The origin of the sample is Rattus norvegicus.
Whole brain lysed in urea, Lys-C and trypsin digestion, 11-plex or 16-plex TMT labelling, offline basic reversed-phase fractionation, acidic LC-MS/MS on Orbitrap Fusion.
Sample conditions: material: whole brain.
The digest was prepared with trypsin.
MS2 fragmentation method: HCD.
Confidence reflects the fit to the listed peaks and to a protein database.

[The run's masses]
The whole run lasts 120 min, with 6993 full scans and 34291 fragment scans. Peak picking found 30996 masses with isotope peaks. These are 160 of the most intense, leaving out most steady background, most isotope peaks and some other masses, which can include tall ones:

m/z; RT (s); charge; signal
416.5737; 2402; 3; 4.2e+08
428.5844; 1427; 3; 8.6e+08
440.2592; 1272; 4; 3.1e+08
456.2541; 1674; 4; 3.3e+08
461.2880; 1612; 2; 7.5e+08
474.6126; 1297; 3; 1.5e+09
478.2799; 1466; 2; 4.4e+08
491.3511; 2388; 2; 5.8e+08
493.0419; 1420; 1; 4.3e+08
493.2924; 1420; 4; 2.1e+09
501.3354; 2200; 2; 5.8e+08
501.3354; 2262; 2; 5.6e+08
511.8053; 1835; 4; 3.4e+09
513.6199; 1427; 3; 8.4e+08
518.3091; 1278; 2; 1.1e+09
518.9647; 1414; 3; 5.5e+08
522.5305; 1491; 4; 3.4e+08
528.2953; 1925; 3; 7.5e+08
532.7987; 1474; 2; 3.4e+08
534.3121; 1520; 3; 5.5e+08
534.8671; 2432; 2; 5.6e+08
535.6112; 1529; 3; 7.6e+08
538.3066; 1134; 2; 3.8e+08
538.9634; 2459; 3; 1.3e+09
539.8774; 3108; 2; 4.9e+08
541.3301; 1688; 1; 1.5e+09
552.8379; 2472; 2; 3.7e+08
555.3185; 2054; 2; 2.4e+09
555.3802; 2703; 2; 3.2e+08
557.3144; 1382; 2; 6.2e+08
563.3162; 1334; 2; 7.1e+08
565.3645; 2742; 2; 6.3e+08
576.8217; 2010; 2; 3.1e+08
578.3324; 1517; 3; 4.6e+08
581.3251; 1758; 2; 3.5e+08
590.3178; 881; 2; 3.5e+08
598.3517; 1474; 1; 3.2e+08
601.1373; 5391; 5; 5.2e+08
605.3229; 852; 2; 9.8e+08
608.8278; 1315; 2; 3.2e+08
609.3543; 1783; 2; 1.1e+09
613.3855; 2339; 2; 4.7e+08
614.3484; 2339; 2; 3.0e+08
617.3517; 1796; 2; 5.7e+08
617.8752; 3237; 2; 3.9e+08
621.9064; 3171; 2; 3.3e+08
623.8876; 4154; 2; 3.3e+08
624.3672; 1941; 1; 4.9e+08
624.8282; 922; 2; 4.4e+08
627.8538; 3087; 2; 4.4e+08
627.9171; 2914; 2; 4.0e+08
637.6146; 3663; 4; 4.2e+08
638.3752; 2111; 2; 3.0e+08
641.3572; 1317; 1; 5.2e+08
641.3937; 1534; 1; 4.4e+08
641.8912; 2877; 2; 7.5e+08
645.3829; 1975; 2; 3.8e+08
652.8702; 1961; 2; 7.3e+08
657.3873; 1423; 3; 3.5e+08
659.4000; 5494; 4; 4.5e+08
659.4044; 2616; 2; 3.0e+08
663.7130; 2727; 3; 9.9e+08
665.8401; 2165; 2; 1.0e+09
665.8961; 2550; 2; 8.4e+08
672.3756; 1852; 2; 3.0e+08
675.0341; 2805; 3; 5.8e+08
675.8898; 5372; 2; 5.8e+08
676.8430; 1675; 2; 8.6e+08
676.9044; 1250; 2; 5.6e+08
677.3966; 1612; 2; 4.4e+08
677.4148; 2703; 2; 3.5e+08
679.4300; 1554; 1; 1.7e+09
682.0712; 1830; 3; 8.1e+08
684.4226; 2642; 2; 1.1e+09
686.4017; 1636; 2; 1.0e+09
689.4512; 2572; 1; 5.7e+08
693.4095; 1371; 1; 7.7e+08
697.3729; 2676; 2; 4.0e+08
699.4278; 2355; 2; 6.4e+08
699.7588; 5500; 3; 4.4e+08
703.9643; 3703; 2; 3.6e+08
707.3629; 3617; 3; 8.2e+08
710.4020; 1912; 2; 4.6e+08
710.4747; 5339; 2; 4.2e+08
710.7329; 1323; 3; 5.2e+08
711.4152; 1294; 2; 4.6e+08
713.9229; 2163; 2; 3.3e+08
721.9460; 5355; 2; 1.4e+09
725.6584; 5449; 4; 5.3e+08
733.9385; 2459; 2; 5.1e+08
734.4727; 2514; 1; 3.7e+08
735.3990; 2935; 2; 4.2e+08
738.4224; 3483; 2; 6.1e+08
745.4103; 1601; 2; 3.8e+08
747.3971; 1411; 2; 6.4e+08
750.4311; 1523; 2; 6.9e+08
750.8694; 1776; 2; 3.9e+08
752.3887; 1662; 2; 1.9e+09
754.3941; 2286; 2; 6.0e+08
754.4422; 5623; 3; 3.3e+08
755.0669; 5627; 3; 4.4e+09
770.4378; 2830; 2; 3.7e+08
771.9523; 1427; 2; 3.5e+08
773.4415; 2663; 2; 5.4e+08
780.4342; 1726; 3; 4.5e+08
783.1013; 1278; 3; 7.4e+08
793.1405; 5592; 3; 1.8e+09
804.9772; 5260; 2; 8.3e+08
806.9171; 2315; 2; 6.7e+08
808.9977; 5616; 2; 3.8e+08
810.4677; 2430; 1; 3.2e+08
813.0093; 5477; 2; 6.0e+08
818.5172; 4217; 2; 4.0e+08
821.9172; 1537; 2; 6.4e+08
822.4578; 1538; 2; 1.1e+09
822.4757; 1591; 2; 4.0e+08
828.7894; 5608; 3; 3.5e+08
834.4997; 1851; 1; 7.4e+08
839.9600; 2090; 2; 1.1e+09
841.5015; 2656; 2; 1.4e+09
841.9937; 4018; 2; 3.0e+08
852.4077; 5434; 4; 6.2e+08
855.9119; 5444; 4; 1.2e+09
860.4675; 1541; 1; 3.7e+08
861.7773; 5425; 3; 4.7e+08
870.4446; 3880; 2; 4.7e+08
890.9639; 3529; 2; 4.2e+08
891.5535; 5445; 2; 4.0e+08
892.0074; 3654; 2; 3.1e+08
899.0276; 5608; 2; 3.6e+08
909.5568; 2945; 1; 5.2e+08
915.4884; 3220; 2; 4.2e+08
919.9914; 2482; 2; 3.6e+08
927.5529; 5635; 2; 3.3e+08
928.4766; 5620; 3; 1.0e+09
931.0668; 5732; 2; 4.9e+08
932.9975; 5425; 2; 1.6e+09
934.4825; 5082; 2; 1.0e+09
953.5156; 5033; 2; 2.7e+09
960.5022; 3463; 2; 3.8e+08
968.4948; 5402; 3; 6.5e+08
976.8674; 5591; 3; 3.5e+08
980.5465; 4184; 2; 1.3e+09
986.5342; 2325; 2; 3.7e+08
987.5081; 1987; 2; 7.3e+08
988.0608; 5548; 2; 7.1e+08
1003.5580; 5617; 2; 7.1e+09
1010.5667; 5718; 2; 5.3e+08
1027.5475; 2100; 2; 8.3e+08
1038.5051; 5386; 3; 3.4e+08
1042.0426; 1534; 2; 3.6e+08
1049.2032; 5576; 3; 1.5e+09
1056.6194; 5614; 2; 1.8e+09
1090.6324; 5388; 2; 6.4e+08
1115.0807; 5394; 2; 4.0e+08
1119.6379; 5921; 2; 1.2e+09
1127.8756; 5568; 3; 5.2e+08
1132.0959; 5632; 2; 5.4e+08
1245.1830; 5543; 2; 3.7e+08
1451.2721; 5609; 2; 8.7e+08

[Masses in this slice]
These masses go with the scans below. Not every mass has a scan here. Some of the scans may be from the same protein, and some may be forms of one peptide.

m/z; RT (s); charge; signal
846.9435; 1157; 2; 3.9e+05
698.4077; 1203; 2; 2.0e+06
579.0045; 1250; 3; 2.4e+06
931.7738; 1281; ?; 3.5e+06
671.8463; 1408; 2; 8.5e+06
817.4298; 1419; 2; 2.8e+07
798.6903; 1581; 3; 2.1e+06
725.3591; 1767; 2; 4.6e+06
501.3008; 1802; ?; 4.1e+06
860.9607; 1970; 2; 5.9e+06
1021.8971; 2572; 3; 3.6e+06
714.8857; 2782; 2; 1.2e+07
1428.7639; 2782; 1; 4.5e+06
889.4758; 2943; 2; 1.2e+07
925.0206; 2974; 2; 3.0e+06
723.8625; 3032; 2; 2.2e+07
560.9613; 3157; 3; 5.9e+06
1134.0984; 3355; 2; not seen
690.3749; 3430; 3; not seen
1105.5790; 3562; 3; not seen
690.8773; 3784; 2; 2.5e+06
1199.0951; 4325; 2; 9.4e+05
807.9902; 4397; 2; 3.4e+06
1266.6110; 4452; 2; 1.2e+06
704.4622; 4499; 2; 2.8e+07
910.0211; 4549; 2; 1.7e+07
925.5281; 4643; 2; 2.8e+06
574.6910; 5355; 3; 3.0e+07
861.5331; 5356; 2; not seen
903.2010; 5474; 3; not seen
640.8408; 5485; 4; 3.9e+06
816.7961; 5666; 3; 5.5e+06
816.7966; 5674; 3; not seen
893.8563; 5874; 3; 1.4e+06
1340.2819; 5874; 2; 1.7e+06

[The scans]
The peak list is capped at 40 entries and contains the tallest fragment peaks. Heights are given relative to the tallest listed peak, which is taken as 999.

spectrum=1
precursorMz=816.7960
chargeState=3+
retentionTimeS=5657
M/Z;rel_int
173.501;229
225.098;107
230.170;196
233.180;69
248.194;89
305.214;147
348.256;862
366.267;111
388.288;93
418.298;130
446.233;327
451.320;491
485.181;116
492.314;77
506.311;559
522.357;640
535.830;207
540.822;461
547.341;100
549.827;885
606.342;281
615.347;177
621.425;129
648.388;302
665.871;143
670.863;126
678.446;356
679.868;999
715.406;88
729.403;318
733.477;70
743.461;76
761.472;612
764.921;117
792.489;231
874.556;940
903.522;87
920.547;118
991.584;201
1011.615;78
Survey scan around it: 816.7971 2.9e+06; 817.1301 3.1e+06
Fragment matches: b9++ at 679.87; b5 at 874.56; b7++ at 549.83; y2 at 522.36; b4 at 761.47; b6++ at 506.31; y1 at 451.32; b7-H2O++ at 540.82; y4 at 678.45; b10++ at 729.40; b3 at 648.39; b8-H2O++ at 606.34; y5 at 792.49; y7 at 991.58; b8++ at 615.35; cleaved tag at 305.21; b1 at 418.30; y3 at 621.43; b9-H2O++ at 670.86; y6 at 920.55; b11++ at 764.92; HSME internal at 485.18; HS internal at 225.10; b2 at 547.34; y6-NH3 at 903.52; b6 at 1011.62; b4-H2O at 743.46; a4 at 733.48
Sequence: [TMTpro]-LETLLHSMEVAQNGVAK[TMTpro], confident
Protein: Syntaphilin (Snph, B5DF41)

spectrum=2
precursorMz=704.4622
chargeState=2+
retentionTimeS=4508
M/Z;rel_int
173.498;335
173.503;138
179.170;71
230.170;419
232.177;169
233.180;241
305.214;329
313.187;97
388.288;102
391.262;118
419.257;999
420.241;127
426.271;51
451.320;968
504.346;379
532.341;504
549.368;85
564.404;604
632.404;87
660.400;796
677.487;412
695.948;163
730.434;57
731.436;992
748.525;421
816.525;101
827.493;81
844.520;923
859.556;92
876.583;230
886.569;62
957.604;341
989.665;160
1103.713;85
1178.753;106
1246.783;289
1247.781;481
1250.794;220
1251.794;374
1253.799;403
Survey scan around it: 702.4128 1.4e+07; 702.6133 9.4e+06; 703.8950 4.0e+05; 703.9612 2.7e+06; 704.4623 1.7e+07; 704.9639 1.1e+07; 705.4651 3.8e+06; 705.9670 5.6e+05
Fragment matches: b1 at 419.26; b4 at 731.44; y1 at 451.32; b5 at 844.52; b3 at 660.40; y2 at 564.40; b2 at 532.34; y4 at 748.53; y3 at 677.49; a2 at 504.35; b6 at 957.60; cleaved tag at 305.21; y5 at 876.58; prec-NH3++ at 695.95; y6 at 989.67; a1 at 391.26; a5 at 816.53; IQA internal at 313.19; y5-NH3 at 859.56; a3 at 632.40; b5-NH3 at 827.49; IQAL internal at 426.27
Sequence: [TMTpro]-NIQALLK[TMTpro], fairly confident; or [TMTpro]-NLQAILK[TMTpro], doubtful
The I/L forms fit the peaks equally well.
Protein: cAMP-dependent protein kinase type I-alpha regulatory subunit (Prkar1a, P09456)

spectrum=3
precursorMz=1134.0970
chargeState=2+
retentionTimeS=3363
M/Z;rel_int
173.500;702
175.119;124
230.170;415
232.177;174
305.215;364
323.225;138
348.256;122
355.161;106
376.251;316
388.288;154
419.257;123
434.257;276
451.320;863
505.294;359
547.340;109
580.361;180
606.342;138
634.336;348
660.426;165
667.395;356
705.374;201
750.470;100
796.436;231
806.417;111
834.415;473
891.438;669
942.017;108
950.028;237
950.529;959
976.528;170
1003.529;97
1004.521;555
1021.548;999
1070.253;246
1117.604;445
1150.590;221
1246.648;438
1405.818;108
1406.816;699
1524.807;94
Fragment matches: y6 at 1021.55; y1 at 451.32; b6 at 891.44; b7 at 1004.52; b5 at 834.42; b8 at 1117.60; b9 at 1246.65; cleaved tag at 305.22; b2 at 505.29; y3 at 667.40; b3 at 634.34; b1 at 376.25; y4 at 796.44; y7 at 1150.59; b4 at 705.37; y2 at 580.36; a7 at 976.53; a3 at 606.34; a1 at 348.26; a5 at 806.42; EPQ internal at 355.16; y6-H2O at 1003.53
Sequence: [TMTpro]-AEEAEGILEPQESEK[TMTpro], confident
Protein: B box and SPRY domain-containing protein (Bspry, Q6P6S3)

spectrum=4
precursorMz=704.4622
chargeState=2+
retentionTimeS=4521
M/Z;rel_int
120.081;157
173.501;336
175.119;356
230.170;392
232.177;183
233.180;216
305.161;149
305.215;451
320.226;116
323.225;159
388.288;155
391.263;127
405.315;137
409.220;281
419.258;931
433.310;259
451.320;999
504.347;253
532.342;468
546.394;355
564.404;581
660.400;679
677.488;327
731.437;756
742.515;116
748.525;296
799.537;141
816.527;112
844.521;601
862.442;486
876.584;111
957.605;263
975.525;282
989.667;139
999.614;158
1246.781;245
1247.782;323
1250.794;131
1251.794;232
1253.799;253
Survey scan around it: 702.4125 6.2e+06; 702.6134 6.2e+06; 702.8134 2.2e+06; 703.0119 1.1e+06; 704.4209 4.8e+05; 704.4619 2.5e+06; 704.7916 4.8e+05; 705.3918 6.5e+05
The same precursor as scan 2 and at about the same time. Recurring here: scan 2's b5, b6, y1, y2, y3, y4, y5 and y6.
Fragment matches: y1 at 451.32; b1 at 419.26; b4 at 731.44; b3 at 660.40; b5 at 844.52; y2 at 564.40; b2 at 532.34; cleaved tag at 305.22; y2-H2O at 546.39; y3 at 677.49; y4 at 748.53; b6 at 957.61; y1-H2O at 433.31; a2 at 504.35; y6 at 989.67; a1 at 391.26; a5 at 816.53; y5 at 876.58
Sequence: [TMTpro]-NIQALLK[TMTpro], fairly confident; or [TMTpro]-NLQAILK[TMTpro], doubtful
The I/L forms fit the peaks equally well.
Protein: cAMP-dependent protein kinase type I-alpha regulatory subunit (Prkar1a, P09456)

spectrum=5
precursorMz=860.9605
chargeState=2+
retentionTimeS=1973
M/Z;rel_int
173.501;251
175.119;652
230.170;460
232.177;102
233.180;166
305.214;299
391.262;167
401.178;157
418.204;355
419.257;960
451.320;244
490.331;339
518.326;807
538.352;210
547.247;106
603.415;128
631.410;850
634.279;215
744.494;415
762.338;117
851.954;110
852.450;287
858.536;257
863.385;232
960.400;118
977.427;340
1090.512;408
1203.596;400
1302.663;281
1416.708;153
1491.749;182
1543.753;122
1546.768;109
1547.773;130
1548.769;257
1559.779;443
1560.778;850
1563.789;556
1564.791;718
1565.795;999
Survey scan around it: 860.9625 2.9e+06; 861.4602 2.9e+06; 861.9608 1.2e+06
Fragment matches: b1 at 419.26; b3 at 631.41; b2 at 518.33; y1 at 175.12; b4 at 744.49; y9 at 1090.51; y10 at 1203.60; y3 at 418.20; y8 at 977.43; a2 at 490.33; cleaved tag at 305.21; prec-NH3++ at 852.45; y11 at 1302.66; b5 at 858.54; y7 at 863.39; y5 at 634.28; a1 at 391.26; y3-NH3 at 401.18; a3 at 603.42; y8-NH3 at 960.40; y6 at 762.34; prec-H2O++ at 851.95; y4 at 547.25
Sequence: [TMTpro]-NVLINTQSENER, confident
Protein: Bicaudal D homolog 2 (Drosophila) (Bicd2, Q496Z1)

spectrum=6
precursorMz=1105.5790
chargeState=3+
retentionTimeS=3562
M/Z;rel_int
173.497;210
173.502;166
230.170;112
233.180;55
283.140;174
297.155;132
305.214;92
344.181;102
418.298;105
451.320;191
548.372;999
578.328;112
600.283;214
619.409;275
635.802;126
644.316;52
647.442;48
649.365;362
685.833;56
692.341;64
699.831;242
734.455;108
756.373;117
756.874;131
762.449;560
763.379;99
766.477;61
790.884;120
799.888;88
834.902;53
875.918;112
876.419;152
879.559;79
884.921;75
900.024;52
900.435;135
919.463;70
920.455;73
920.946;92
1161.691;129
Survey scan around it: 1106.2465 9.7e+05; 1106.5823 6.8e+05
Fragment matches: y2 at 548.37; y3 at 619.41; b11++ at 699.83; b9++ at 600.28; y1 at 451.32; QPG internal at 283.14; b5 at 900.44; PAQ internal at 297.16; b12++ M+1 at 756.87; y8 at 1161.69; b10++ at 635.80; b13-H2O++ at 790.88; b12++ at 756.37; b4 at 763.38; cleaved tag at 305.21; b13++ at 799.89; y5 at 879.56; b15-H2O++ at 884.92; b3 at 692.34; y4 at 766.48
Sequence: [TMTpro]-EEEAHGGGQAQLSSTAPAQPGQLFAPK[TMTpro], confident
Protein: SET binding factor 1 (Sbf1, M0RAP5)

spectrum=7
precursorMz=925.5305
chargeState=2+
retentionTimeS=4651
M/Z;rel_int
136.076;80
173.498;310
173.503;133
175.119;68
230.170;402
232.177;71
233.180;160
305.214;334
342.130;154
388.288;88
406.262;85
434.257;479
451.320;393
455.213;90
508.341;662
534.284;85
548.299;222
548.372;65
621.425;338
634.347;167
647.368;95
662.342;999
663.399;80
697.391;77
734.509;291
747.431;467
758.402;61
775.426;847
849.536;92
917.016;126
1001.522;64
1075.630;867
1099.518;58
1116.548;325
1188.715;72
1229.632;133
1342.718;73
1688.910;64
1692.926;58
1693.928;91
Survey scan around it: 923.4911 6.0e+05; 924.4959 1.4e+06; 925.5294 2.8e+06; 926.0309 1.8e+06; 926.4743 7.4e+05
Fragment matches: b3 at 662.34; y7 at 1075.63; b4 at 775.43; y2 at 508.34; b1 at 434.26; a4 at 747.43; y1 at 451.32; y3 at 621.43; cleaved tag at 305.21; b7 at 1116.55; y4 at 734.51; b2 at 548.30; a3 at 634.35; PED internal at 342.13; b8 at 1229.63; prec-NH3++ at 917.02; y5 at 849.54; LPED internal at 455.21; a1 at 406.26; b9 at 1342.72; y8 at 1188.72; b6 at 1001.52; b4-NH3 at 758.40; b7-NH3 at 1099.52
Sequence: [TMTpro]-ENNLPEDILGK[TMTpro], confident
Protein: Disks large-associated protein 1 (Dlgap1, P97836)

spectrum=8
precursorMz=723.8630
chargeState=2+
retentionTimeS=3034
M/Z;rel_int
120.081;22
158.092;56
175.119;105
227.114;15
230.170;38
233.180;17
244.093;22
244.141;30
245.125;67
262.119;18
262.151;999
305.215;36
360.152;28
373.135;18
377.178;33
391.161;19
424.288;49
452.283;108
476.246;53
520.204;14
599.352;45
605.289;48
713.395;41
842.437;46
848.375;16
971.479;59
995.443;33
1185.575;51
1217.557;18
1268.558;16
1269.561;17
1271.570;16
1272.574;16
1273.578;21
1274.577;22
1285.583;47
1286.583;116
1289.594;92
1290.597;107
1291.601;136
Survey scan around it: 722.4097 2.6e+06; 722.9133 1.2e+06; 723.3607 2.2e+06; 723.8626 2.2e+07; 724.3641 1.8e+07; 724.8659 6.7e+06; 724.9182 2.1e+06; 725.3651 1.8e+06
Fragment matches: y2 at 262.15; b1 at 452.28; y1 at 175.12; y2-NH3 at 245.13; b5 at 971.48; y1-NH3 at 158.09; y4 at 476.25; b7 at 1185.58; a1 at 424.29; y5 at 605.29; b4 at 842.44; b2 at 599.35; b3 at 713.40; cleaved tag at 305.22; y8 at 995.44; y3 at 377.18; y2-H2O at 244.14; y3-NH3 at 360.15; F immonium at 120.08; NE internal at 244.09; FNE internal at 391.16; FN internal at 262.12; NEE internal at 373.14; y7 at 848.38; FNEE internal at 520.20
Sequence: [TMTpro]-FFNEEVDSR, confident
Protein: Complex I assembly factor ACAD9, mitochondrial (Acad9, B1WC61)

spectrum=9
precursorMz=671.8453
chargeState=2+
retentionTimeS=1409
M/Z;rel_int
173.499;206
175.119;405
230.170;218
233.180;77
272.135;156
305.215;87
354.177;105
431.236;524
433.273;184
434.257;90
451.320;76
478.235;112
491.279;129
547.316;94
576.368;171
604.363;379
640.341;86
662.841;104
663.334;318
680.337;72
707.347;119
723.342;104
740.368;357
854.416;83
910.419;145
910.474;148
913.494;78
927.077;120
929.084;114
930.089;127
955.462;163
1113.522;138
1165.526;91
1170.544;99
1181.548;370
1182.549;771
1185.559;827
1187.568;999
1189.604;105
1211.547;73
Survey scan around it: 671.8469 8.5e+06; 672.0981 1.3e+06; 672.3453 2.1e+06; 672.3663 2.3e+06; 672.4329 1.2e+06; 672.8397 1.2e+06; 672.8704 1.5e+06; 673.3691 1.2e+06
Fragment matches: y1 at 175.12; prec-NH3++ at 663.33; b1 at 433.27; b5 at 955.46; y2-NH3 at 272.14; y7 at 910.42; b3 at 707.35; prec-H2O++ at 662.84; b2 at 547.32; cleaved tag at 305.22; b4 at 854.42
Sequence: [TMTpro]-QNC[Carbamidomethyl]FTVNR, confident
Protein: Voltage-dependent R-type calcium channel subunit alpha (Cacna1e, A0ABK0L5J5) (or a close relative)
Further peaks fit a co-eluting peptide: [TMTpro]-EGIPPDQQR, 2+, precursor 672.36. Ions: y3 at 431.24; b2 at 491.28; b3 at 604.36; y6 at 740.37; y8 at 910.47; b6 at 913.49

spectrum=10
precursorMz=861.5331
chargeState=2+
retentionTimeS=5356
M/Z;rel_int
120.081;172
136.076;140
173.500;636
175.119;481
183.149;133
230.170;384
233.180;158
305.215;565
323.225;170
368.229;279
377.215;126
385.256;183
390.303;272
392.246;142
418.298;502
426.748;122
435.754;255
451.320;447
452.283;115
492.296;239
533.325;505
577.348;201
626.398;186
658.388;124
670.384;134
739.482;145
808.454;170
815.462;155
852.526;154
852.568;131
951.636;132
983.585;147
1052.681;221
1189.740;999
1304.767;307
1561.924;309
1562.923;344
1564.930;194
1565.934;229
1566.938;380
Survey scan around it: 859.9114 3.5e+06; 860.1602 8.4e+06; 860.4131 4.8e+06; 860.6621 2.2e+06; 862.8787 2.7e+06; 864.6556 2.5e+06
Fragment matches: y11 at 1189.74; cleaved tag at 305.22; b2 at 533.33; b1 at 418.30; y1 at 175.12; y12 at 1304.77; y3-NH3 at 368.23; a1 at 390.30; b6++ at 492.30; y10 at 1052.68; b8++ at 577.35; y6 at 626.40; y3 at 385.26; prec-H2O++ at 852.53; b6 at 983.59; y7 at 739.48; b3 at 670.38; y9 at 951.64; y8 at 852.57
Sequence: [TMTpro]-IDHTVLLGALPLR, confident
Protein: Phosphatidylglycerophosphatase and protein-tyrosine phosphatase 1 (Ptpmt1, P0C089)

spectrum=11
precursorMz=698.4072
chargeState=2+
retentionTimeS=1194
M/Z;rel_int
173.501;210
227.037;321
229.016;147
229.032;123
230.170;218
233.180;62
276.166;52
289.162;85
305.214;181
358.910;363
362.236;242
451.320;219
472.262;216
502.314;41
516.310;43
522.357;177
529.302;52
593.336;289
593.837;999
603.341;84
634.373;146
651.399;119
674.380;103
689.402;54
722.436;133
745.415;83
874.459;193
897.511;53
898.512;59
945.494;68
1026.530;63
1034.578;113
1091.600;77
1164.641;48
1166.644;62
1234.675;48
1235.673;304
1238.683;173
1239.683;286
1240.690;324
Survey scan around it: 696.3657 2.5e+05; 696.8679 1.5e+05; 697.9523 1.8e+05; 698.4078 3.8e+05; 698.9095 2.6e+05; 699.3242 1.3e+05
Fragment matches: b1 at 362.24; y1 at 451.32; b7 at 874.46; cleaved tag at 305.21; y2 at 522.36; y3-NH3 at 634.37; y4 at 722.44; y3 at 651.40; y8 at 1034.58; b5 at 674.38; b4 at 603.34; b6 at 745.42; b8 at 945.49; prec-H2O++ at 689.40; b3 at 516.31
Sequence: [TMTpro]-GPGSAAEAK[TMTpro], confident
Protein: Inactive phospholipase C-like protein 1 (Plcl1, Q62688)

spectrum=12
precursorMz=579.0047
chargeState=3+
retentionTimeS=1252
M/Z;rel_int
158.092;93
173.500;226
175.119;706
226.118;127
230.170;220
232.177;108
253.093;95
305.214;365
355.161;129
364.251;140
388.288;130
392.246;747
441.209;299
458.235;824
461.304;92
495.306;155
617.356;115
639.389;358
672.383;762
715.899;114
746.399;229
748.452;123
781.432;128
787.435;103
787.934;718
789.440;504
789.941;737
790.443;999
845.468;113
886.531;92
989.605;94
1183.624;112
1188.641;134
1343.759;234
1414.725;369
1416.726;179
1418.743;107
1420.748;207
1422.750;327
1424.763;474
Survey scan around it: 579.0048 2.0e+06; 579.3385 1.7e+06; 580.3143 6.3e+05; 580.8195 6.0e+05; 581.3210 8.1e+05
Fragment matches: y4 at 458.24; y9++ at 672.38; b1 at 392.25; y1 at 175.12; cleaved tag at 305.21; b6++ at 639.39; y4-NH3 at 441.21; y9 at 1343.76; b4 at 746.40; y6++ at 495.31; a1 at 364.25; PQE internal at 355.16; PQ internal at 226.12; b3 at 617.36; b5 at 845.47; y6 at 989.61; y1-NH3 at 158.09; PQEVK[TMTpro] internal at 886.53; a2 at 461.30
Sequence: [TMTpro]-SPQEVK[TMTpro]PGER, confident
Protein: Disintegrin and metalloproteinase domain-containing protein 17 (Adam17, Q9Z1K9)

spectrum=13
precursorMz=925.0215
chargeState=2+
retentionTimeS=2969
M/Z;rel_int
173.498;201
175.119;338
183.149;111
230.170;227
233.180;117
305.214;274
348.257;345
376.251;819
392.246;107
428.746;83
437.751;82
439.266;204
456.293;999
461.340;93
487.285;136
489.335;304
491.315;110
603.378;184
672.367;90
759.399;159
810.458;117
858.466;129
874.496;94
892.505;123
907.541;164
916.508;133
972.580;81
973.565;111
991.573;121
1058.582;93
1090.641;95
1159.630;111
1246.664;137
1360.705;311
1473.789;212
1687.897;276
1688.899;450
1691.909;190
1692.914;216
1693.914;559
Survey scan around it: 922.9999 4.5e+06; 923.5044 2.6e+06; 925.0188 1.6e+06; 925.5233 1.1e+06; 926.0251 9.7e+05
Fragment matches: y4 at 456.29; b1 at 376.25; a1 at 348.26; y1 at 175.12; y13 at 1360.71; b2 at 489.34; cleaved tag at 305.21; y14 at 1473.79; y4-NH3 at 439.27; b3 at 603.38; y7 at 759.40; y12 at 1246.66; prec-NH3++ at 916.51; y8 at 858.47; b6 at 892.51; b7 at 991.57; b7-H2O at 973.57; y11 at 1159.63; b8 at 1090.64; b6-H2O at 874.50; y10 at 1058.58; a2 at 461.34; y6 at 672.37
Sequence: [TMTpro]-AINSTTVVSSEPLAR, confident
Protein: GPRIN family member 3 (Gprin3, A0ABK0LZG4)

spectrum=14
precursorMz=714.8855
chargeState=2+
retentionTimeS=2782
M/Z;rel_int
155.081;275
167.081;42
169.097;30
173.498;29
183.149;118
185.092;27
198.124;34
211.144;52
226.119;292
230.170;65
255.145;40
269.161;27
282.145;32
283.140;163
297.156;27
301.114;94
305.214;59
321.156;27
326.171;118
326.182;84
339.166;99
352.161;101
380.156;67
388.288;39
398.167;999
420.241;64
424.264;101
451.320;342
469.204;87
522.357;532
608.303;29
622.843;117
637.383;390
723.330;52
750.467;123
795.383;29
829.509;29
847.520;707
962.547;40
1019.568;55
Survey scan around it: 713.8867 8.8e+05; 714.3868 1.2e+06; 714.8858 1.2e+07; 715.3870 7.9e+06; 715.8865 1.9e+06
Fragment matches: PGAGD internal at 398.17; y5 at 847.52; y2 at 522.36; y3 at 637.38; y1 at 451.32; APG internal at 226.12; PG internal at 155.08; PGAG internal at 283.14; y4 at 750.47; PL-CO internal at 183.15; DPL internal at 326.17; y10++ at 622.84; b4 at 339.17; GAGD internal at 301.11; cleaved tag at 305.21; y7 at 1019.57; PL internal at 211.14; b2-H2O at 167.08; y6 at 962.55; b3 at 282.15; AP internal at 169.10; y5-H2O at 829.51; b4-H2O at 321.16; b2 at 185.09; APGA internal at 297.16
Sequence: [Acetyl]-AAPGAGDPLDAK[TMTpro], confident
Protein: Cytochrome c oxidase assembly factor 3 (Coa3, A6HJA1)

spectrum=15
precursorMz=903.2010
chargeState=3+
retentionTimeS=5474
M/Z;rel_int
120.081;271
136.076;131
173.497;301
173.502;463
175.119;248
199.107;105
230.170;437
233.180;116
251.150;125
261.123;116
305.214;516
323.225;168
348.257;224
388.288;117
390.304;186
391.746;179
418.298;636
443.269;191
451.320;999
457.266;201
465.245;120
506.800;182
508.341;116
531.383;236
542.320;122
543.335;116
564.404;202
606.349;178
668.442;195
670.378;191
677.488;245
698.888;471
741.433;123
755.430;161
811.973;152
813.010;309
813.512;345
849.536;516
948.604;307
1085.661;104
Fragment matches: y1 at 451.32; b1 at 418.30; y5 at 849.54; cleaved tag at 305.21; b11++ at 698.89; y6 at 948.60; y3 at 677.49; b2 at 531.38; y2 at 564.40; b6++ at 457.27; b3 at 668.44; b10++ at 670.38; a1 at 390.30; b7++ at 506.80; b5++ at 391.75; b9++ at 606.35; b12++ at 755.43; b13++ at 811.97; LH internal at 251.15; b8++ at 542.32; y7++ at 543.34; y7 at 1085.66
Sequence: [TMTpro]-ILHGGMVAQQGLLHVGDIIK[TMTpro], confident
Protein: MAGUK p55 subfamily member 2 (Mpp2, D3ZAA9)

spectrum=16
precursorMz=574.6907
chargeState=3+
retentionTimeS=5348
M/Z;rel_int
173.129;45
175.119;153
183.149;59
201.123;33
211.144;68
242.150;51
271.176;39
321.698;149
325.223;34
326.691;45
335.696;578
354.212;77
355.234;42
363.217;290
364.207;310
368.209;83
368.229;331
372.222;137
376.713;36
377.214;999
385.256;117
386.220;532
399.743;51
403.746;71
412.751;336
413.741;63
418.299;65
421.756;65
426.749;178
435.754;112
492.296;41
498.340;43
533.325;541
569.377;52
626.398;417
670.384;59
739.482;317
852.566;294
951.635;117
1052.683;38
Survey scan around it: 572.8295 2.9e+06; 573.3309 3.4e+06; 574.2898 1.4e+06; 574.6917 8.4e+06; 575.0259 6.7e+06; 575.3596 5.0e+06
Same neutral mass as scan 10, in a different charge state and at about the same time. Recurring here: that scan's b6++, y1, y3, y6, y7, y8, y9 and y10.
Fragment matches: b4-H2O++ at 377.21; b3++ at 335.70; b2 at 533.33; b4++ at 386.22; y6 at 626.40; y3-NH3 at 368.23; y7 at 739.48; y8 at 852.57; b5-H2O++ at 426.75; y1 at 175.12; y9 at 951.64; y3 at 385.26; b5++ at 435.75; LP internal at 211.14; b1 at 418.30; LP-CO internal at 183.15; b3 at 670.38; y5 at 569.38; LGA internal at 242.15; TV-CO internal at 173.13; b3-H2O++ at 326.69; y4 at 498.34; LLGA internal at 355.23; b6++ at 492.30; y2-NH3 at 271.18; y10 at 1052.68; TV internal at 201.12
Sequence: [TMTpro]-IDHTVLLGALPLR, confident
Protein: Phosphatidylglycerophosphatase and protein-tyrosine phosphatase 1 (Ptpmt1, P0C089)

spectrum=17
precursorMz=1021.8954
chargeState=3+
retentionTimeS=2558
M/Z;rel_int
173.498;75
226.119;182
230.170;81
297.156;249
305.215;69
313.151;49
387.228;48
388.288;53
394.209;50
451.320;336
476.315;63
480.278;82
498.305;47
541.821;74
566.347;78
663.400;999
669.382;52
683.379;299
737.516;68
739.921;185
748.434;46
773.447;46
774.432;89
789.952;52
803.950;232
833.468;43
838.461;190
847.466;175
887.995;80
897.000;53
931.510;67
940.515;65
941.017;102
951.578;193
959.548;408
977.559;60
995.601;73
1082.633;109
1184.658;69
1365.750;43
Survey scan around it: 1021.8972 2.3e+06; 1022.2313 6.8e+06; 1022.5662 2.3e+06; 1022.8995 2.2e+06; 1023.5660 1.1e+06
Fragment matches: y3 at 663.40; y6 at 959.55; y1 at 451.32; b7++ at 683.38; QPA internal at 297.16; b9++ at 803.95; b10-H2O++ at 838.46; b8++ at 739.92; PQ internal at 226.12; b10++ at 847.47; b4 at 1082.63; b12++ M+1 at 941.02; y4-NH3 at 774.43; y6++ at 480.28; b11-H2O++ at 888.00; y2 at 566.35; b4++ at 541.82; b3 at 995.60; y8 at 1184.66; cleaved tag at 305.22; b1 at 737.52; b12-H2O++ at 931.51; b12++ at 940.52; b11++ at 897.00; PQPA internal at 394.21; SPQ internal at 313.15; y4-H2O++ at 387.23; b3++ at 498.31; y4-H2O at 773.45; b7 at 1365.75
Sequence: [TMTpro]-K[TMTpro]EESPGELQSVSPQPAQPDK[TMTpro], confident
Protein: GPRIN family member 3 (Gprin3, A0ABK0LZG4)

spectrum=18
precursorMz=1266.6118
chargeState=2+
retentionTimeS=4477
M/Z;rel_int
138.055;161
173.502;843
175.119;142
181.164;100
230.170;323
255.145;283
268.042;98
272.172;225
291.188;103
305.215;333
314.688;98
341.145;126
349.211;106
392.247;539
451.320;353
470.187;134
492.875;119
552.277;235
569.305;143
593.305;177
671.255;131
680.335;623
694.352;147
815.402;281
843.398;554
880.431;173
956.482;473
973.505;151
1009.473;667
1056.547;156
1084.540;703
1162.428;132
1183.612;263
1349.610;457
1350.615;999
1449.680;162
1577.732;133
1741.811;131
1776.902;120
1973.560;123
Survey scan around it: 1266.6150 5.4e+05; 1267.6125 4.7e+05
Fragment matches: b6 at 1084.54; y8 at 1009.47; b3 at 680.34; b4 at 843.40; b1 at 392.25; b5 at 956.48; y11 at 1349.61; cleaved tag at 305.22; y2-NH3 at 255.15; a4 at 815.40; b7 at 1183.61; b2 at 552.28; y2 at 272.17; y5 at 593.31; y7 at 880.43; a6 at 1056.55; y6 at 694.35; y1 at 175.12; PQDE internal at 470.19; PQD internal at 341.15
Sequence: [TMTpro]-SC[Carbamidomethyl]QYLQVPQDEWTGYTPR, confident
Protein: Disks large-associated protein 1 (Dlgap1, P97836)

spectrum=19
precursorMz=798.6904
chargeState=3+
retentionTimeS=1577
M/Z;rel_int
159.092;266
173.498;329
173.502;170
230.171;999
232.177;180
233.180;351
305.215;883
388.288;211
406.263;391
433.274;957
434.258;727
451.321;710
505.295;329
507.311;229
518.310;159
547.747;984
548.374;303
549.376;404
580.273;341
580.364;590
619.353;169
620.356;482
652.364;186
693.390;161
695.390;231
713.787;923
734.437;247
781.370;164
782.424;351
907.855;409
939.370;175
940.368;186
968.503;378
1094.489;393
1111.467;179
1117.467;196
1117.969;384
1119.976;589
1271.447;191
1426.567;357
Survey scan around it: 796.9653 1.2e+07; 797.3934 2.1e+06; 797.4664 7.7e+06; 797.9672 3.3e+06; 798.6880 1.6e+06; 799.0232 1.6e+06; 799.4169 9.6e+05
Fragment matches: b6++ at 547.75; b9++ at 713.79; cleaved tag at 305.22; y1 at 451.32; y2 at 580.36; b12++ at 907.86; b6 at 1094.49; y5 at 968.50; b9 at 1426.57; y4 at 782.42; b2 at 580.27; W immonium at 159.09; y3 at 695.39
Sequence: [TMTpro]-C[Carbamidomethyl]DRENDC[Carbamidomethyl]GDWSDEK[TMTpro], confident
Protein: Sortilin-related receptor (Sorl1, P0DSP1)

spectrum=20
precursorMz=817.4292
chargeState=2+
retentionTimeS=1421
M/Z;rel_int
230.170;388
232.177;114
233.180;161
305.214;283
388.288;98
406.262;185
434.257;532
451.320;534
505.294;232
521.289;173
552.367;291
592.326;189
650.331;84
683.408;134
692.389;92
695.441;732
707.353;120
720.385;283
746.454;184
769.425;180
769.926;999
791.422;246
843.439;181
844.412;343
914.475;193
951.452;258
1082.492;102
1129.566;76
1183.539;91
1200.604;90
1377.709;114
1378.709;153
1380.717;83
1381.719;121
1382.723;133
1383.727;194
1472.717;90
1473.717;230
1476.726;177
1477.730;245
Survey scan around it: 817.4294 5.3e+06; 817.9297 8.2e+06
Fragment matches: y1 at 451.32; b1 at 434.26; y2 at 552.37; cleaved tag at 305.21; b4 at 720.39; b6 at 951.45; b5 at 791.42; b2 at 505.29; y5 at 914.48; b3 at 592.33; a1 at 406.26; y4 at 843.44; y3 at 683.41; b7 at 1082.49; a4 at 692.39; b8 at 1183.54; y8 at 1200.60; y7 at 1129.57
Sequence: [TMTpro]-EASQAC[Carbamidomethyl]MTK[TMTpro], confident
Protein: Ankyrin 1 (Ank1, A0A8I5ZJ94)

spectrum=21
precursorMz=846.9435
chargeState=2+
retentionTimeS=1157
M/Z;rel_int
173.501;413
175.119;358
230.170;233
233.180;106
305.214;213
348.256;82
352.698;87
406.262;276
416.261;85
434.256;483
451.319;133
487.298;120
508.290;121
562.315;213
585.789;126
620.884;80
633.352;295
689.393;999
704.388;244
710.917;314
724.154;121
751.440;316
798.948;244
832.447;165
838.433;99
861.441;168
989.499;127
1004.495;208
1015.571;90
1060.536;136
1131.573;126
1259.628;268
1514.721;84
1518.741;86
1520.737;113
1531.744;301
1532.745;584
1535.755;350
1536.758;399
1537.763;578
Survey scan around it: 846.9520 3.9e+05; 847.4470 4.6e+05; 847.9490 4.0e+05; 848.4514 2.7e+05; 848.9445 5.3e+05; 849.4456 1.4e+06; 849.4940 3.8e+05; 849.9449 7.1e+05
Fragment matches: y6 at 689.39; b1 at 434.26; y1 at 175.12; b3 at 633.35; a1 at 406.26; y12 at 1259.63; b4 at 704.39; cleaved tag at 305.21; b2 at 562.32; b7 at 1004.50; y8 at 861.44; b5 at 832.45; y10 at 1060.54; y9 at 989.50; y11 at 1131.57; y4 at 487.30; prec-NH3++ at 838.43; y3 at 416.26
Sequence: [TMTpro]-EQAAQGDTTALQR, confident
Protein: Utrophin (Utrn, G3V7L1)

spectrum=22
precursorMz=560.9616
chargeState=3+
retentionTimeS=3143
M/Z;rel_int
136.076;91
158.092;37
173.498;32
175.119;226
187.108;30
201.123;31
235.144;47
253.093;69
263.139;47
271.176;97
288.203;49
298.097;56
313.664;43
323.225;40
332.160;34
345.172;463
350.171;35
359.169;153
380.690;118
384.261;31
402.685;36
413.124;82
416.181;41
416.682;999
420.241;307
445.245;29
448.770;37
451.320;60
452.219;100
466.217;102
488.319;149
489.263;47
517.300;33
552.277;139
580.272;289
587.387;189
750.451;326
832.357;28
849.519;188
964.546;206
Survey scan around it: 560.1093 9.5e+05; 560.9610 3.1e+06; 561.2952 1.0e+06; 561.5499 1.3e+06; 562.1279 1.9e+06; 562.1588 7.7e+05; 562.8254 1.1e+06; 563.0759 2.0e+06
Fragment matches: b4++ at 416.68; y6 at 750.45; b1 at 420.24; b2 at 580.27; y1 at 175.12; y8 at 964.55; y5 at 587.39; y7 at 849.52; b3++ at 359.17; y4 at 488.32; a2 at 552.28; b5++ at 466.22; y2-NH3 at 271.18; Y immonium at 136.08; C[Carbamidomethyl]HD internal at 413.12; HD internal at 253.09; C[Carbamidomethyl]H internal at 298.10; y2 at 288.20; VY internal at 263.14; VY-CO internal at 235.14; y1-NH3 at 158.09; YVS internal at 350.17; YVS-H2O internal at 332.16; SL internal at 201.12; y3-NH3 at 384.26; VS internal at 187.11; b4 at 832.36
Sequence: [TMTpro]-DC[Carbamidomethyl]HDVYVSLIR, confident
Protein: Myotubularin related protein 7 (Mtmr7, A0A8I6GGY0)

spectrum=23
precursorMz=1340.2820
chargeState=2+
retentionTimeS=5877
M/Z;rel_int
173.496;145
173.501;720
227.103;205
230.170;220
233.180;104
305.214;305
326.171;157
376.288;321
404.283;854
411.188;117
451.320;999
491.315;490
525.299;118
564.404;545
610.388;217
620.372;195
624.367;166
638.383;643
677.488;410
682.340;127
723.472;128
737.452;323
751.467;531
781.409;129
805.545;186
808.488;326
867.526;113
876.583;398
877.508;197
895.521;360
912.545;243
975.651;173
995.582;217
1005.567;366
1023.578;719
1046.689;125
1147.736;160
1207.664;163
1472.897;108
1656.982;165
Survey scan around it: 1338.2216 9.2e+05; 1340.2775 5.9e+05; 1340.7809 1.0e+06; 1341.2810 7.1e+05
Fragment matches: y1 at 451.32; b1 at 404.28; b7 at 1023.58; b3 at 638.38; y2 at 564.40; b4 at 751.47; b2 at 491.32; y3 at 677.49; y5 at 876.58; b7-H2O at 1005.57; b6 at 895.52; b5 at 808.49; a1 at 376.29; cleaved tag at 305.21; a3 at 610.39; a7 at 995.58; PE internal at 227.10; b6-H2O at 877.51; b3-H2O at 620.37; y4 at 805.55; y6 at 975.65; y13 at 1656.98; b9 at 1207.66; y8 at 1147.74; PEV internal at 326.17; a4 at 723.47; y7 at 1046.69; PSPE internal at 411.19; a6 at 867.53; y11 at 1472.90
Sequence: [TMTpro]-VSFLGSQPSPEVTAVAQLLK[TMTpro], confident
Protein: COMM domain-containing protein 5 (Commd5, Q9ERR2)

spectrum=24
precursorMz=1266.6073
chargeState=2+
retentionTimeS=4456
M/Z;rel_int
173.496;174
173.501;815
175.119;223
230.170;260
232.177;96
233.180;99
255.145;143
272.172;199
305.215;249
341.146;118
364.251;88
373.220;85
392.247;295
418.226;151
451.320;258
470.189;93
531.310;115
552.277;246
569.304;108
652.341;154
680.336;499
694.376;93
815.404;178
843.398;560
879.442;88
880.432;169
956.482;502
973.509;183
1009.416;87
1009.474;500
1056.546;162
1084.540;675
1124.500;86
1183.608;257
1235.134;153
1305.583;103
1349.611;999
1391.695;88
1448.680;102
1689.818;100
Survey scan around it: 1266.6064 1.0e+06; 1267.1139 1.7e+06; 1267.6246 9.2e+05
Same precursor as scan 18 and at about the same time. Recurring here: that scan's b5, b6, b7, y1, y2, y7, y8 and y11.
Fragment matches: y11 at 1349.61; b6 at 1084.54; b4 at 843.40; b5 at 956.48; y8 at 1009.47; b3 at 680.34; b1 at 392.25; b7 at 1183.61; cleaved tag at 305.22; b2 at 552.28; y1 at 175.12; y2 at 272.17; a4 at 815.40; y7 at 880.43; a6 at 1056.55; a3 at 652.34; y2-NH3 at 255.15; PQD internal at 341.15; y12 at 1448.68; y14 at 1689.82; PQDE internal at 470.19; b9-NH3 at 1391.70; a1 at 364.25; y9 at 1124.50; y3 at 373.22
Sequence: [TMTpro]-SC[Carbamidomethyl]QYLQVPQDEWTGYTPR, confident
Protein: Disks large-associated protein 1 (Dlgap1, P97836)

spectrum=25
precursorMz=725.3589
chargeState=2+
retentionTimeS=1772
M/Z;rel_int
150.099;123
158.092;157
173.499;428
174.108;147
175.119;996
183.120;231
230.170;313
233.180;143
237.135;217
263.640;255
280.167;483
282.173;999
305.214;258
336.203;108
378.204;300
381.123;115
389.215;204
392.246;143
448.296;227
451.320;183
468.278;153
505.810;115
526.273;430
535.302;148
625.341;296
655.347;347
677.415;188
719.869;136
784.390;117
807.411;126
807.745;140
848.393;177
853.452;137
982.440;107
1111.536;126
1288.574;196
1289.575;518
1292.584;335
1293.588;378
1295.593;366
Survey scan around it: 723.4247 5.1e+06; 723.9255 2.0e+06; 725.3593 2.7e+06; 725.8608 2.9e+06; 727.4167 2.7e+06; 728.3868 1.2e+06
Fragment matches: y1 at 175.12; cleaved tag at 305.21; b4 at 848.39; y1-NH3 at 158.09; b1 at 468.28; y8 at 982.44
Sequence: [TMTpro]-YYGC[Carbamidomethyl]IQGER, fairly confident
Protein: RCG34143 (Krt222, A6HIX3)

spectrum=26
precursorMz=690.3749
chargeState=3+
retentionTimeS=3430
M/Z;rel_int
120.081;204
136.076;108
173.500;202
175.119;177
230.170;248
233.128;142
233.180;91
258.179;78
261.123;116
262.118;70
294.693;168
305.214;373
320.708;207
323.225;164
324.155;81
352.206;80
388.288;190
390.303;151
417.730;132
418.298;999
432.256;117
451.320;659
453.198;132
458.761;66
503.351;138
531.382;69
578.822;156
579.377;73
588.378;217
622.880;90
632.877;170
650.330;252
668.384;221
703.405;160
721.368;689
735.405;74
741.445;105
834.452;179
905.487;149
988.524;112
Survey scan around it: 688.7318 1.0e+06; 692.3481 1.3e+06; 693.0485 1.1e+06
Fragment matches: b4 at 721.37; y1 at 451.32; cleaved tag at 305.21; b3 at 650.33; y2 at 588.38; F immonium at 120.08; b5 at 834.45; y2++ at 294.69; y3 at 703.41; b6 at 905.49; b7-H2O at 988.52; y3++ at 352.21; y5++ at 458.76
Sequence: [TMTpro]-TEDAIATFNVDHK[TMTpro], confident
Protein: Neuron navigator 3 (Nav3, A0A8I6ANV3)

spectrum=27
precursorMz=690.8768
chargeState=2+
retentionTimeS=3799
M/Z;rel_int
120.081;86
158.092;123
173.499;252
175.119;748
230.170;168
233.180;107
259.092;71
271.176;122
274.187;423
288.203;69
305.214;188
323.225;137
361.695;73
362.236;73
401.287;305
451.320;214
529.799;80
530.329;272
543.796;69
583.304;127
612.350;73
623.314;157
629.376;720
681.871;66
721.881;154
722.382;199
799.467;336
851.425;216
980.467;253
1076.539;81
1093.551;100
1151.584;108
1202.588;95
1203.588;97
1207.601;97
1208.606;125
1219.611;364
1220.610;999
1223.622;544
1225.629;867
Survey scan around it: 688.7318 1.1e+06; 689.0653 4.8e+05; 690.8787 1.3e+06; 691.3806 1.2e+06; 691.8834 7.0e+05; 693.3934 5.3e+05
Fragment matches: y1 at 175.12; y3 at 401.29; y4 at 530.33; b6 at 980.47; b5 at 851.43; b4 at 722.38; cleaved tag at 305.21; b3 at 623.31; y1-NH3 at 158.09; y2-NH3 at 271.18; b7 at 1093.55; b1 at 362.24; y2 at 288.20; prec-H2O++ at 681.87
Sequence: [TMTpro]-GC[Carbamidomethyl]TVEELLR, confident
Protein: RAS guanyl-releasing protein 2 (Rasgrp2, P0C643)

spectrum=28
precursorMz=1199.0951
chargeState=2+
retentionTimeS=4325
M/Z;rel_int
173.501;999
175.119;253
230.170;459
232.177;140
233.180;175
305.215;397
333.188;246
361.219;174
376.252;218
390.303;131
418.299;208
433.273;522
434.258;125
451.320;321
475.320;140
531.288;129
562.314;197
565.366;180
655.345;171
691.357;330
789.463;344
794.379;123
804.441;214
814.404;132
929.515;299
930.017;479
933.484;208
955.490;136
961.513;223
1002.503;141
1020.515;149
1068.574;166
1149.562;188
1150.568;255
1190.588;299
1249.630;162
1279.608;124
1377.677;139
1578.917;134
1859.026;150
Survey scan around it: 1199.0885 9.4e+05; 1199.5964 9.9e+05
Fragment matches: b1 at 433.27; cleaved tag at 305.22; b3 at 691.36; prec-NH3++ at 1190.59; y12 M+1 at 1150.57; y1 at 175.12; y3 at 333.19; b4 at 804.44; b5 at 933.48; b2 at 562.31; y12 at 1149.56; b6 at 1020.52; b6-H2O at 1002.50; y14 at 1377.68; y8 at 794.38
Sequence: [TMTpro]-QEELESVEAGVQGGAFEGTR, confident
Protein: EH domain-containing protein 2 (Ehd2, Q4V8H8)

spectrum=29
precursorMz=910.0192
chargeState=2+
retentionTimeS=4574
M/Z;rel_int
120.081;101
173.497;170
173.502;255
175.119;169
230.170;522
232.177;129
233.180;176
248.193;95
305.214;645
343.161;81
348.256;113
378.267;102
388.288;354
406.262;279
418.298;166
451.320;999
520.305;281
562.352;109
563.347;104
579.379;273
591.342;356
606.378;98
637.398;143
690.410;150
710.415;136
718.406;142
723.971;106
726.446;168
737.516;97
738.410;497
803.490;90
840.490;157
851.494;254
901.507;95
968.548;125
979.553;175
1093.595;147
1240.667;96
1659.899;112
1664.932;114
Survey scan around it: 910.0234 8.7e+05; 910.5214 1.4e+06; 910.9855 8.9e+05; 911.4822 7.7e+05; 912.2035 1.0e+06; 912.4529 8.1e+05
Fragment matches: y1 at 451.32; cleaved tag at 305.21; b4 at 738.41; b3 at 591.34; b2 at 520.31; b1 at 406.26; y2 at 579.38; b5 at 851.49; b6 at 979.55; y3 at 726.45; y4 at 840.49; b7 at 1093.60; a4 at 710.42; y5 at 968.55; y2-NH3 at 562.35; a3 at 563.35; a1 at 378.27; F immonium at 120.08; b8 at 1240.67; prec-NH3++ at 901.51
Sequence: [TMTpro]-TNAFLQNFQK[TMTpro], confident
Protein: Nipsnap homolog 3A (C. elegans) (Nipsnap3b, A0A8I6G695)

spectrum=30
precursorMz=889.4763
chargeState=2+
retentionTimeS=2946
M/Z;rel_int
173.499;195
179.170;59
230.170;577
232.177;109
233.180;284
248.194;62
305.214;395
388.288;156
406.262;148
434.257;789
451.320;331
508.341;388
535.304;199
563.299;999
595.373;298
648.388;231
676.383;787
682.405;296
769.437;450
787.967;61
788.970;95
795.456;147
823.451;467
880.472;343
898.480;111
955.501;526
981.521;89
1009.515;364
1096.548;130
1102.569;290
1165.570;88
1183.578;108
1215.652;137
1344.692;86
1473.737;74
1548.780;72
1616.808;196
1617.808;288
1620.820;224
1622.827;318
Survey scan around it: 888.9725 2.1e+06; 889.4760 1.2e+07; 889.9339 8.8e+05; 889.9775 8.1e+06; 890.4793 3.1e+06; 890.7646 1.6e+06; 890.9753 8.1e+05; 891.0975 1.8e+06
Fragment matches: b2 at 563.30; b1 at 434.26; b3 at 676.38; y7 at 955.50; b4 at 823.45; y5 at 769.44; cleaved tag at 305.21; y2 at 508.34; b6 at 1009.52; b5 at 880.47; y1 at 451.32; y3 at 595.37; y4 at 682.41; y8 at 1102.57; a3 at 648.39; a2 at 535.30; a1 at 406.26; a4 at 795.46; y9 at 1215.65; b7 at 1096.55; y6 at 898.48; b8 at 1183.58; a6 at 981.52; b8-H2O at 1165.57; y10 at 1344.69
Sequence: [TMTpro]-EELFGESSSGK[TMTpro], confident
Protein: Syntaxin-binding protein 5 (Stxbp5, Q9WU70)

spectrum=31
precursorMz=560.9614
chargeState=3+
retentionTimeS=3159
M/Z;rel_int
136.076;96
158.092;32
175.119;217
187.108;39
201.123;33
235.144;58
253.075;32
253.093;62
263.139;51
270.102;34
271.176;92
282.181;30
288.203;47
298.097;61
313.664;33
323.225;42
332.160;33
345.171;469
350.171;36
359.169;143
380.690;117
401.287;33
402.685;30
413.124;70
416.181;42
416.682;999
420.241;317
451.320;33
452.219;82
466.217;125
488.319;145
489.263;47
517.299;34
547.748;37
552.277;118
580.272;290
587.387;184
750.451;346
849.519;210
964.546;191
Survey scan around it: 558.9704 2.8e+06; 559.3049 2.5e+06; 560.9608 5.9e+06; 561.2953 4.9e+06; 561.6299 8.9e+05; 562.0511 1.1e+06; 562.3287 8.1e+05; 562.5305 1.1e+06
The same precursor as scan 22 and at about the same time. Recurring here: scan 22's b5++, y1, y2, y4, y5, y6, y7 and y8.
Fragment matches: b4++ at 416.68; y6 at 750.45; b1 at 420.24; b2 at 580.27; y1 at 175.12; y7 at 849.52; y8 at 964.55; y5 at 587.39; y4 at 488.32; b3++ at 359.17; b5++ at 466.22; a2 at 552.28; Y immonium at 136.08; y2-NH3 at 271.18; C[Carbamidomethyl]HD internal at 413.12; HD internal at 253.09; C[Carbamidomethyl]H internal at 298.10; VY-CO internal at 235.14; VY internal at 263.14; y2 at 288.20; VS internal at 187.11; b6++ at 547.75; YVS internal at 350.17; C[Carbamidomethyl]H-CO internal at 270.10; y3 at 401.29; SL internal at 201.12; YVS-H2O internal at 332.16; y1-NH3 at 158.09
Sequence: [TMTpro]-DC[Carbamidomethyl]HDVYVSLIR, confident
Protein: Myotubularin related protein 7 (Mtmr7, A0A8I6GGY0)

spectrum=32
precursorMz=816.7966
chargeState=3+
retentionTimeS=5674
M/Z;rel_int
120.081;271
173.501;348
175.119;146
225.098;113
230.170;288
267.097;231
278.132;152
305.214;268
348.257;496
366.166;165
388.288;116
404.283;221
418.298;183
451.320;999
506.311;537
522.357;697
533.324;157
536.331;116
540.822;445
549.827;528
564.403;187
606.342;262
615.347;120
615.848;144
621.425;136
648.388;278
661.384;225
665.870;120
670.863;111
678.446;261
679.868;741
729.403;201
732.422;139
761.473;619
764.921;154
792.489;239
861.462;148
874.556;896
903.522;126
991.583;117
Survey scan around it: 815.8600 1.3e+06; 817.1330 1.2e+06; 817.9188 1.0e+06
Same precursor as scan 1 and at about the same time. Shared peaks include that scan's b10++, b11++, y1, y2, y3, y4, y5 and y7.
Fragment matches: y1 at 451.32; b5 at 874.56; b9++ at 679.87; y2 at 522.36; b4 at 761.47; b6++ at 506.31; b7++ at 549.83; b7-H2O++ at 540.82; b3 at 648.39; cleaved tag at 305.21; b8-H2O++ at 606.34; y4 at 678.45; y5 at 792.49; b10++ at 729.40; b1 at 418.30; b11++ at 764.92; b8++ M+1 at 615.85; y3 at 621.43; y6-NH3 at 903.52; b8++ at 615.35; y7 at 991.58; HS internal at 225.10; b9-H2O++ at 670.86
Sequence: [TMTpro]-LETLLHSMEVAQNGVAK[TMTpro], confident
Protein: Syntaphilin (Snph, B5DF41)

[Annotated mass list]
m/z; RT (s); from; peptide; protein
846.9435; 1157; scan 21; [TMTpro]-EQAAQGDTTALQR; Utrn
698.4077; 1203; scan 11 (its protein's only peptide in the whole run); [TMTpro]-GPGSAAEAK[TMTpro]; Plcl1 (rests on one peptide)
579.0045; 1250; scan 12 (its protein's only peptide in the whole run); [TMTpro]-SPQEVK[TMTpro]PGER; Adam17 (rests on one peptide)
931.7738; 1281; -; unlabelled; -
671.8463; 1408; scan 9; [TMTpro]-QNC[Carbamidomethyl]FTVNR; Cacna1e (or a close relative)
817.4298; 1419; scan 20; [TMTpro]-EASQAC[Carbamidomethyl]MTK[TMTpro]; Ank1
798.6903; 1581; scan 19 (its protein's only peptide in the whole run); [TMTpro]-C[Carbamidomethyl]DRENDC[Carbamidomethyl]GDWSDEK[TMTpro]; Sorl1 (rests on one peptide)
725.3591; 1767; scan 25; [TMTpro]-YYGC[Carbamidomethyl]IQGER; Krt222
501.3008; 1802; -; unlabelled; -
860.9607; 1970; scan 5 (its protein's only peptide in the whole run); [TMTpro]-NVLINTQSENER; Bicd2 (rests on one peptide)
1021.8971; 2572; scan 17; [TMTpro]-K[TMTpro]EESPGELQSVSPQPAQPDK[TMTpro]; Gprin3
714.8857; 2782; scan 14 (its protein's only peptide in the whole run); [Acetyl]-AAPGAGDPLDAK[TMTpro]; Coa3 (rests on one peptide)
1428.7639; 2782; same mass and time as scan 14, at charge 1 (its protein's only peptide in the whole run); [Acetyl]-AAPGAGDPLDAK[TMTpro]; Coa3 (rests on one peptide)
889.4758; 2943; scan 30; [TMTpro]-EELFGESSSGK[TMTpro]; Stxbp5
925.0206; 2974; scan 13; [TMTpro]-AINSTTVVSSEPLAR; Gprin3
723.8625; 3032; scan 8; [TMTpro]-FFNEEVDSR; Acad9
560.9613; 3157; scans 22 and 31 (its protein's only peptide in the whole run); [TMTpro]-DC[Carbamidomethyl]HDVYVSLIR; Mtmr7 (rests on one peptide)
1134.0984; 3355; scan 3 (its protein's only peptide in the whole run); [TMTpro]-AEEAEGILEPQESEK[TMTpro]; Bspry (rests on one peptide)
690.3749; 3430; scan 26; [TMTpro]-TEDAIATFNVDHK[TMTpro]; Nav3
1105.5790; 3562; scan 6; [TMTpro]-EEEAHGGGQAQLSSTAPAQPGQLFAPK[TMTpro]; Sbf1
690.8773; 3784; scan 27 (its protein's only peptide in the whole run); [TMTpro]-GC[Carbamidomethyl]TVEELLR; Rasgrp2 (rests on one peptide)
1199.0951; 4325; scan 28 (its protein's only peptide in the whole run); [TMTpro]-QEELESVEAGVQGGAFEGTR; Ehd2 (rests on one peptide)
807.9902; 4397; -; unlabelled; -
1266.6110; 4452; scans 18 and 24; [TMTpro]-SC[Carbamidomethyl]QYLQVPQDEWTGYTPR; Dlgap1
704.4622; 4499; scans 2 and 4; [TMTpro]-NIQALLK[TMTpro]; Prkar1a
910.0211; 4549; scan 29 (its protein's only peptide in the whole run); [TMTpro]-TNAFLQNFQK[TMTpro]; Nipsnap3b (rests on one peptide)
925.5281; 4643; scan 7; [TMTpro]-ENNLPEDILGK[TMTpro]; Dlgap1
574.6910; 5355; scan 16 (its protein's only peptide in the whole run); [TMTpro]-IDHTVLLGALPLR; Ptpmt1 (rests on one peptide)
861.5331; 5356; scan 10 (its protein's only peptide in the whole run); [TMTpro]-IDHTVLLGALPLR; Ptpmt1 (rests on one peptide)
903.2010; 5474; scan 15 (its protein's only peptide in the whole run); [TMTpro]-ILHGGMVAQQGLLHVGDIIK[TMTpro]; Mpp2 (rests on one peptide)
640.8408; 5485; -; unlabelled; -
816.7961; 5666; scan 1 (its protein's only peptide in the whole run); [TMTpro]-LETLLHSMEVAQNGVAK[TMTpro]; Snph (rests on one peptide)
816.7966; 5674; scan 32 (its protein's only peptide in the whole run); [TMTpro]-LETLLHSMEVAQNGVAK[TMTpro]; Snph (rests on one peptide)
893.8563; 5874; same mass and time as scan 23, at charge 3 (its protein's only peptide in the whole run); [TMTpro]-VSFLGSQPSPEVTAVAQLLK[TMTpro]; Commd5 (rests on one peptide)
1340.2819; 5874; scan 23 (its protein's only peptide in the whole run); [TMTpro]-VSFLGSQPSPEVTAVAQLLK[TMTpro]; Commd5 (rests on one peptide)

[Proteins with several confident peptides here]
- Scans 7, 18 and 24: 2 peptides of Disks large-associated protein 1 (Dlgap1, P97836). These scans cover residues 320-337 and 835-845 of its 992 residues.
- Scans 13 and 17: 2 peptides of GPRIN family member 3 (Gprin3, A0ABK0LZG4). These scans cover residues 71-90 and 272-286 of its 812 residues.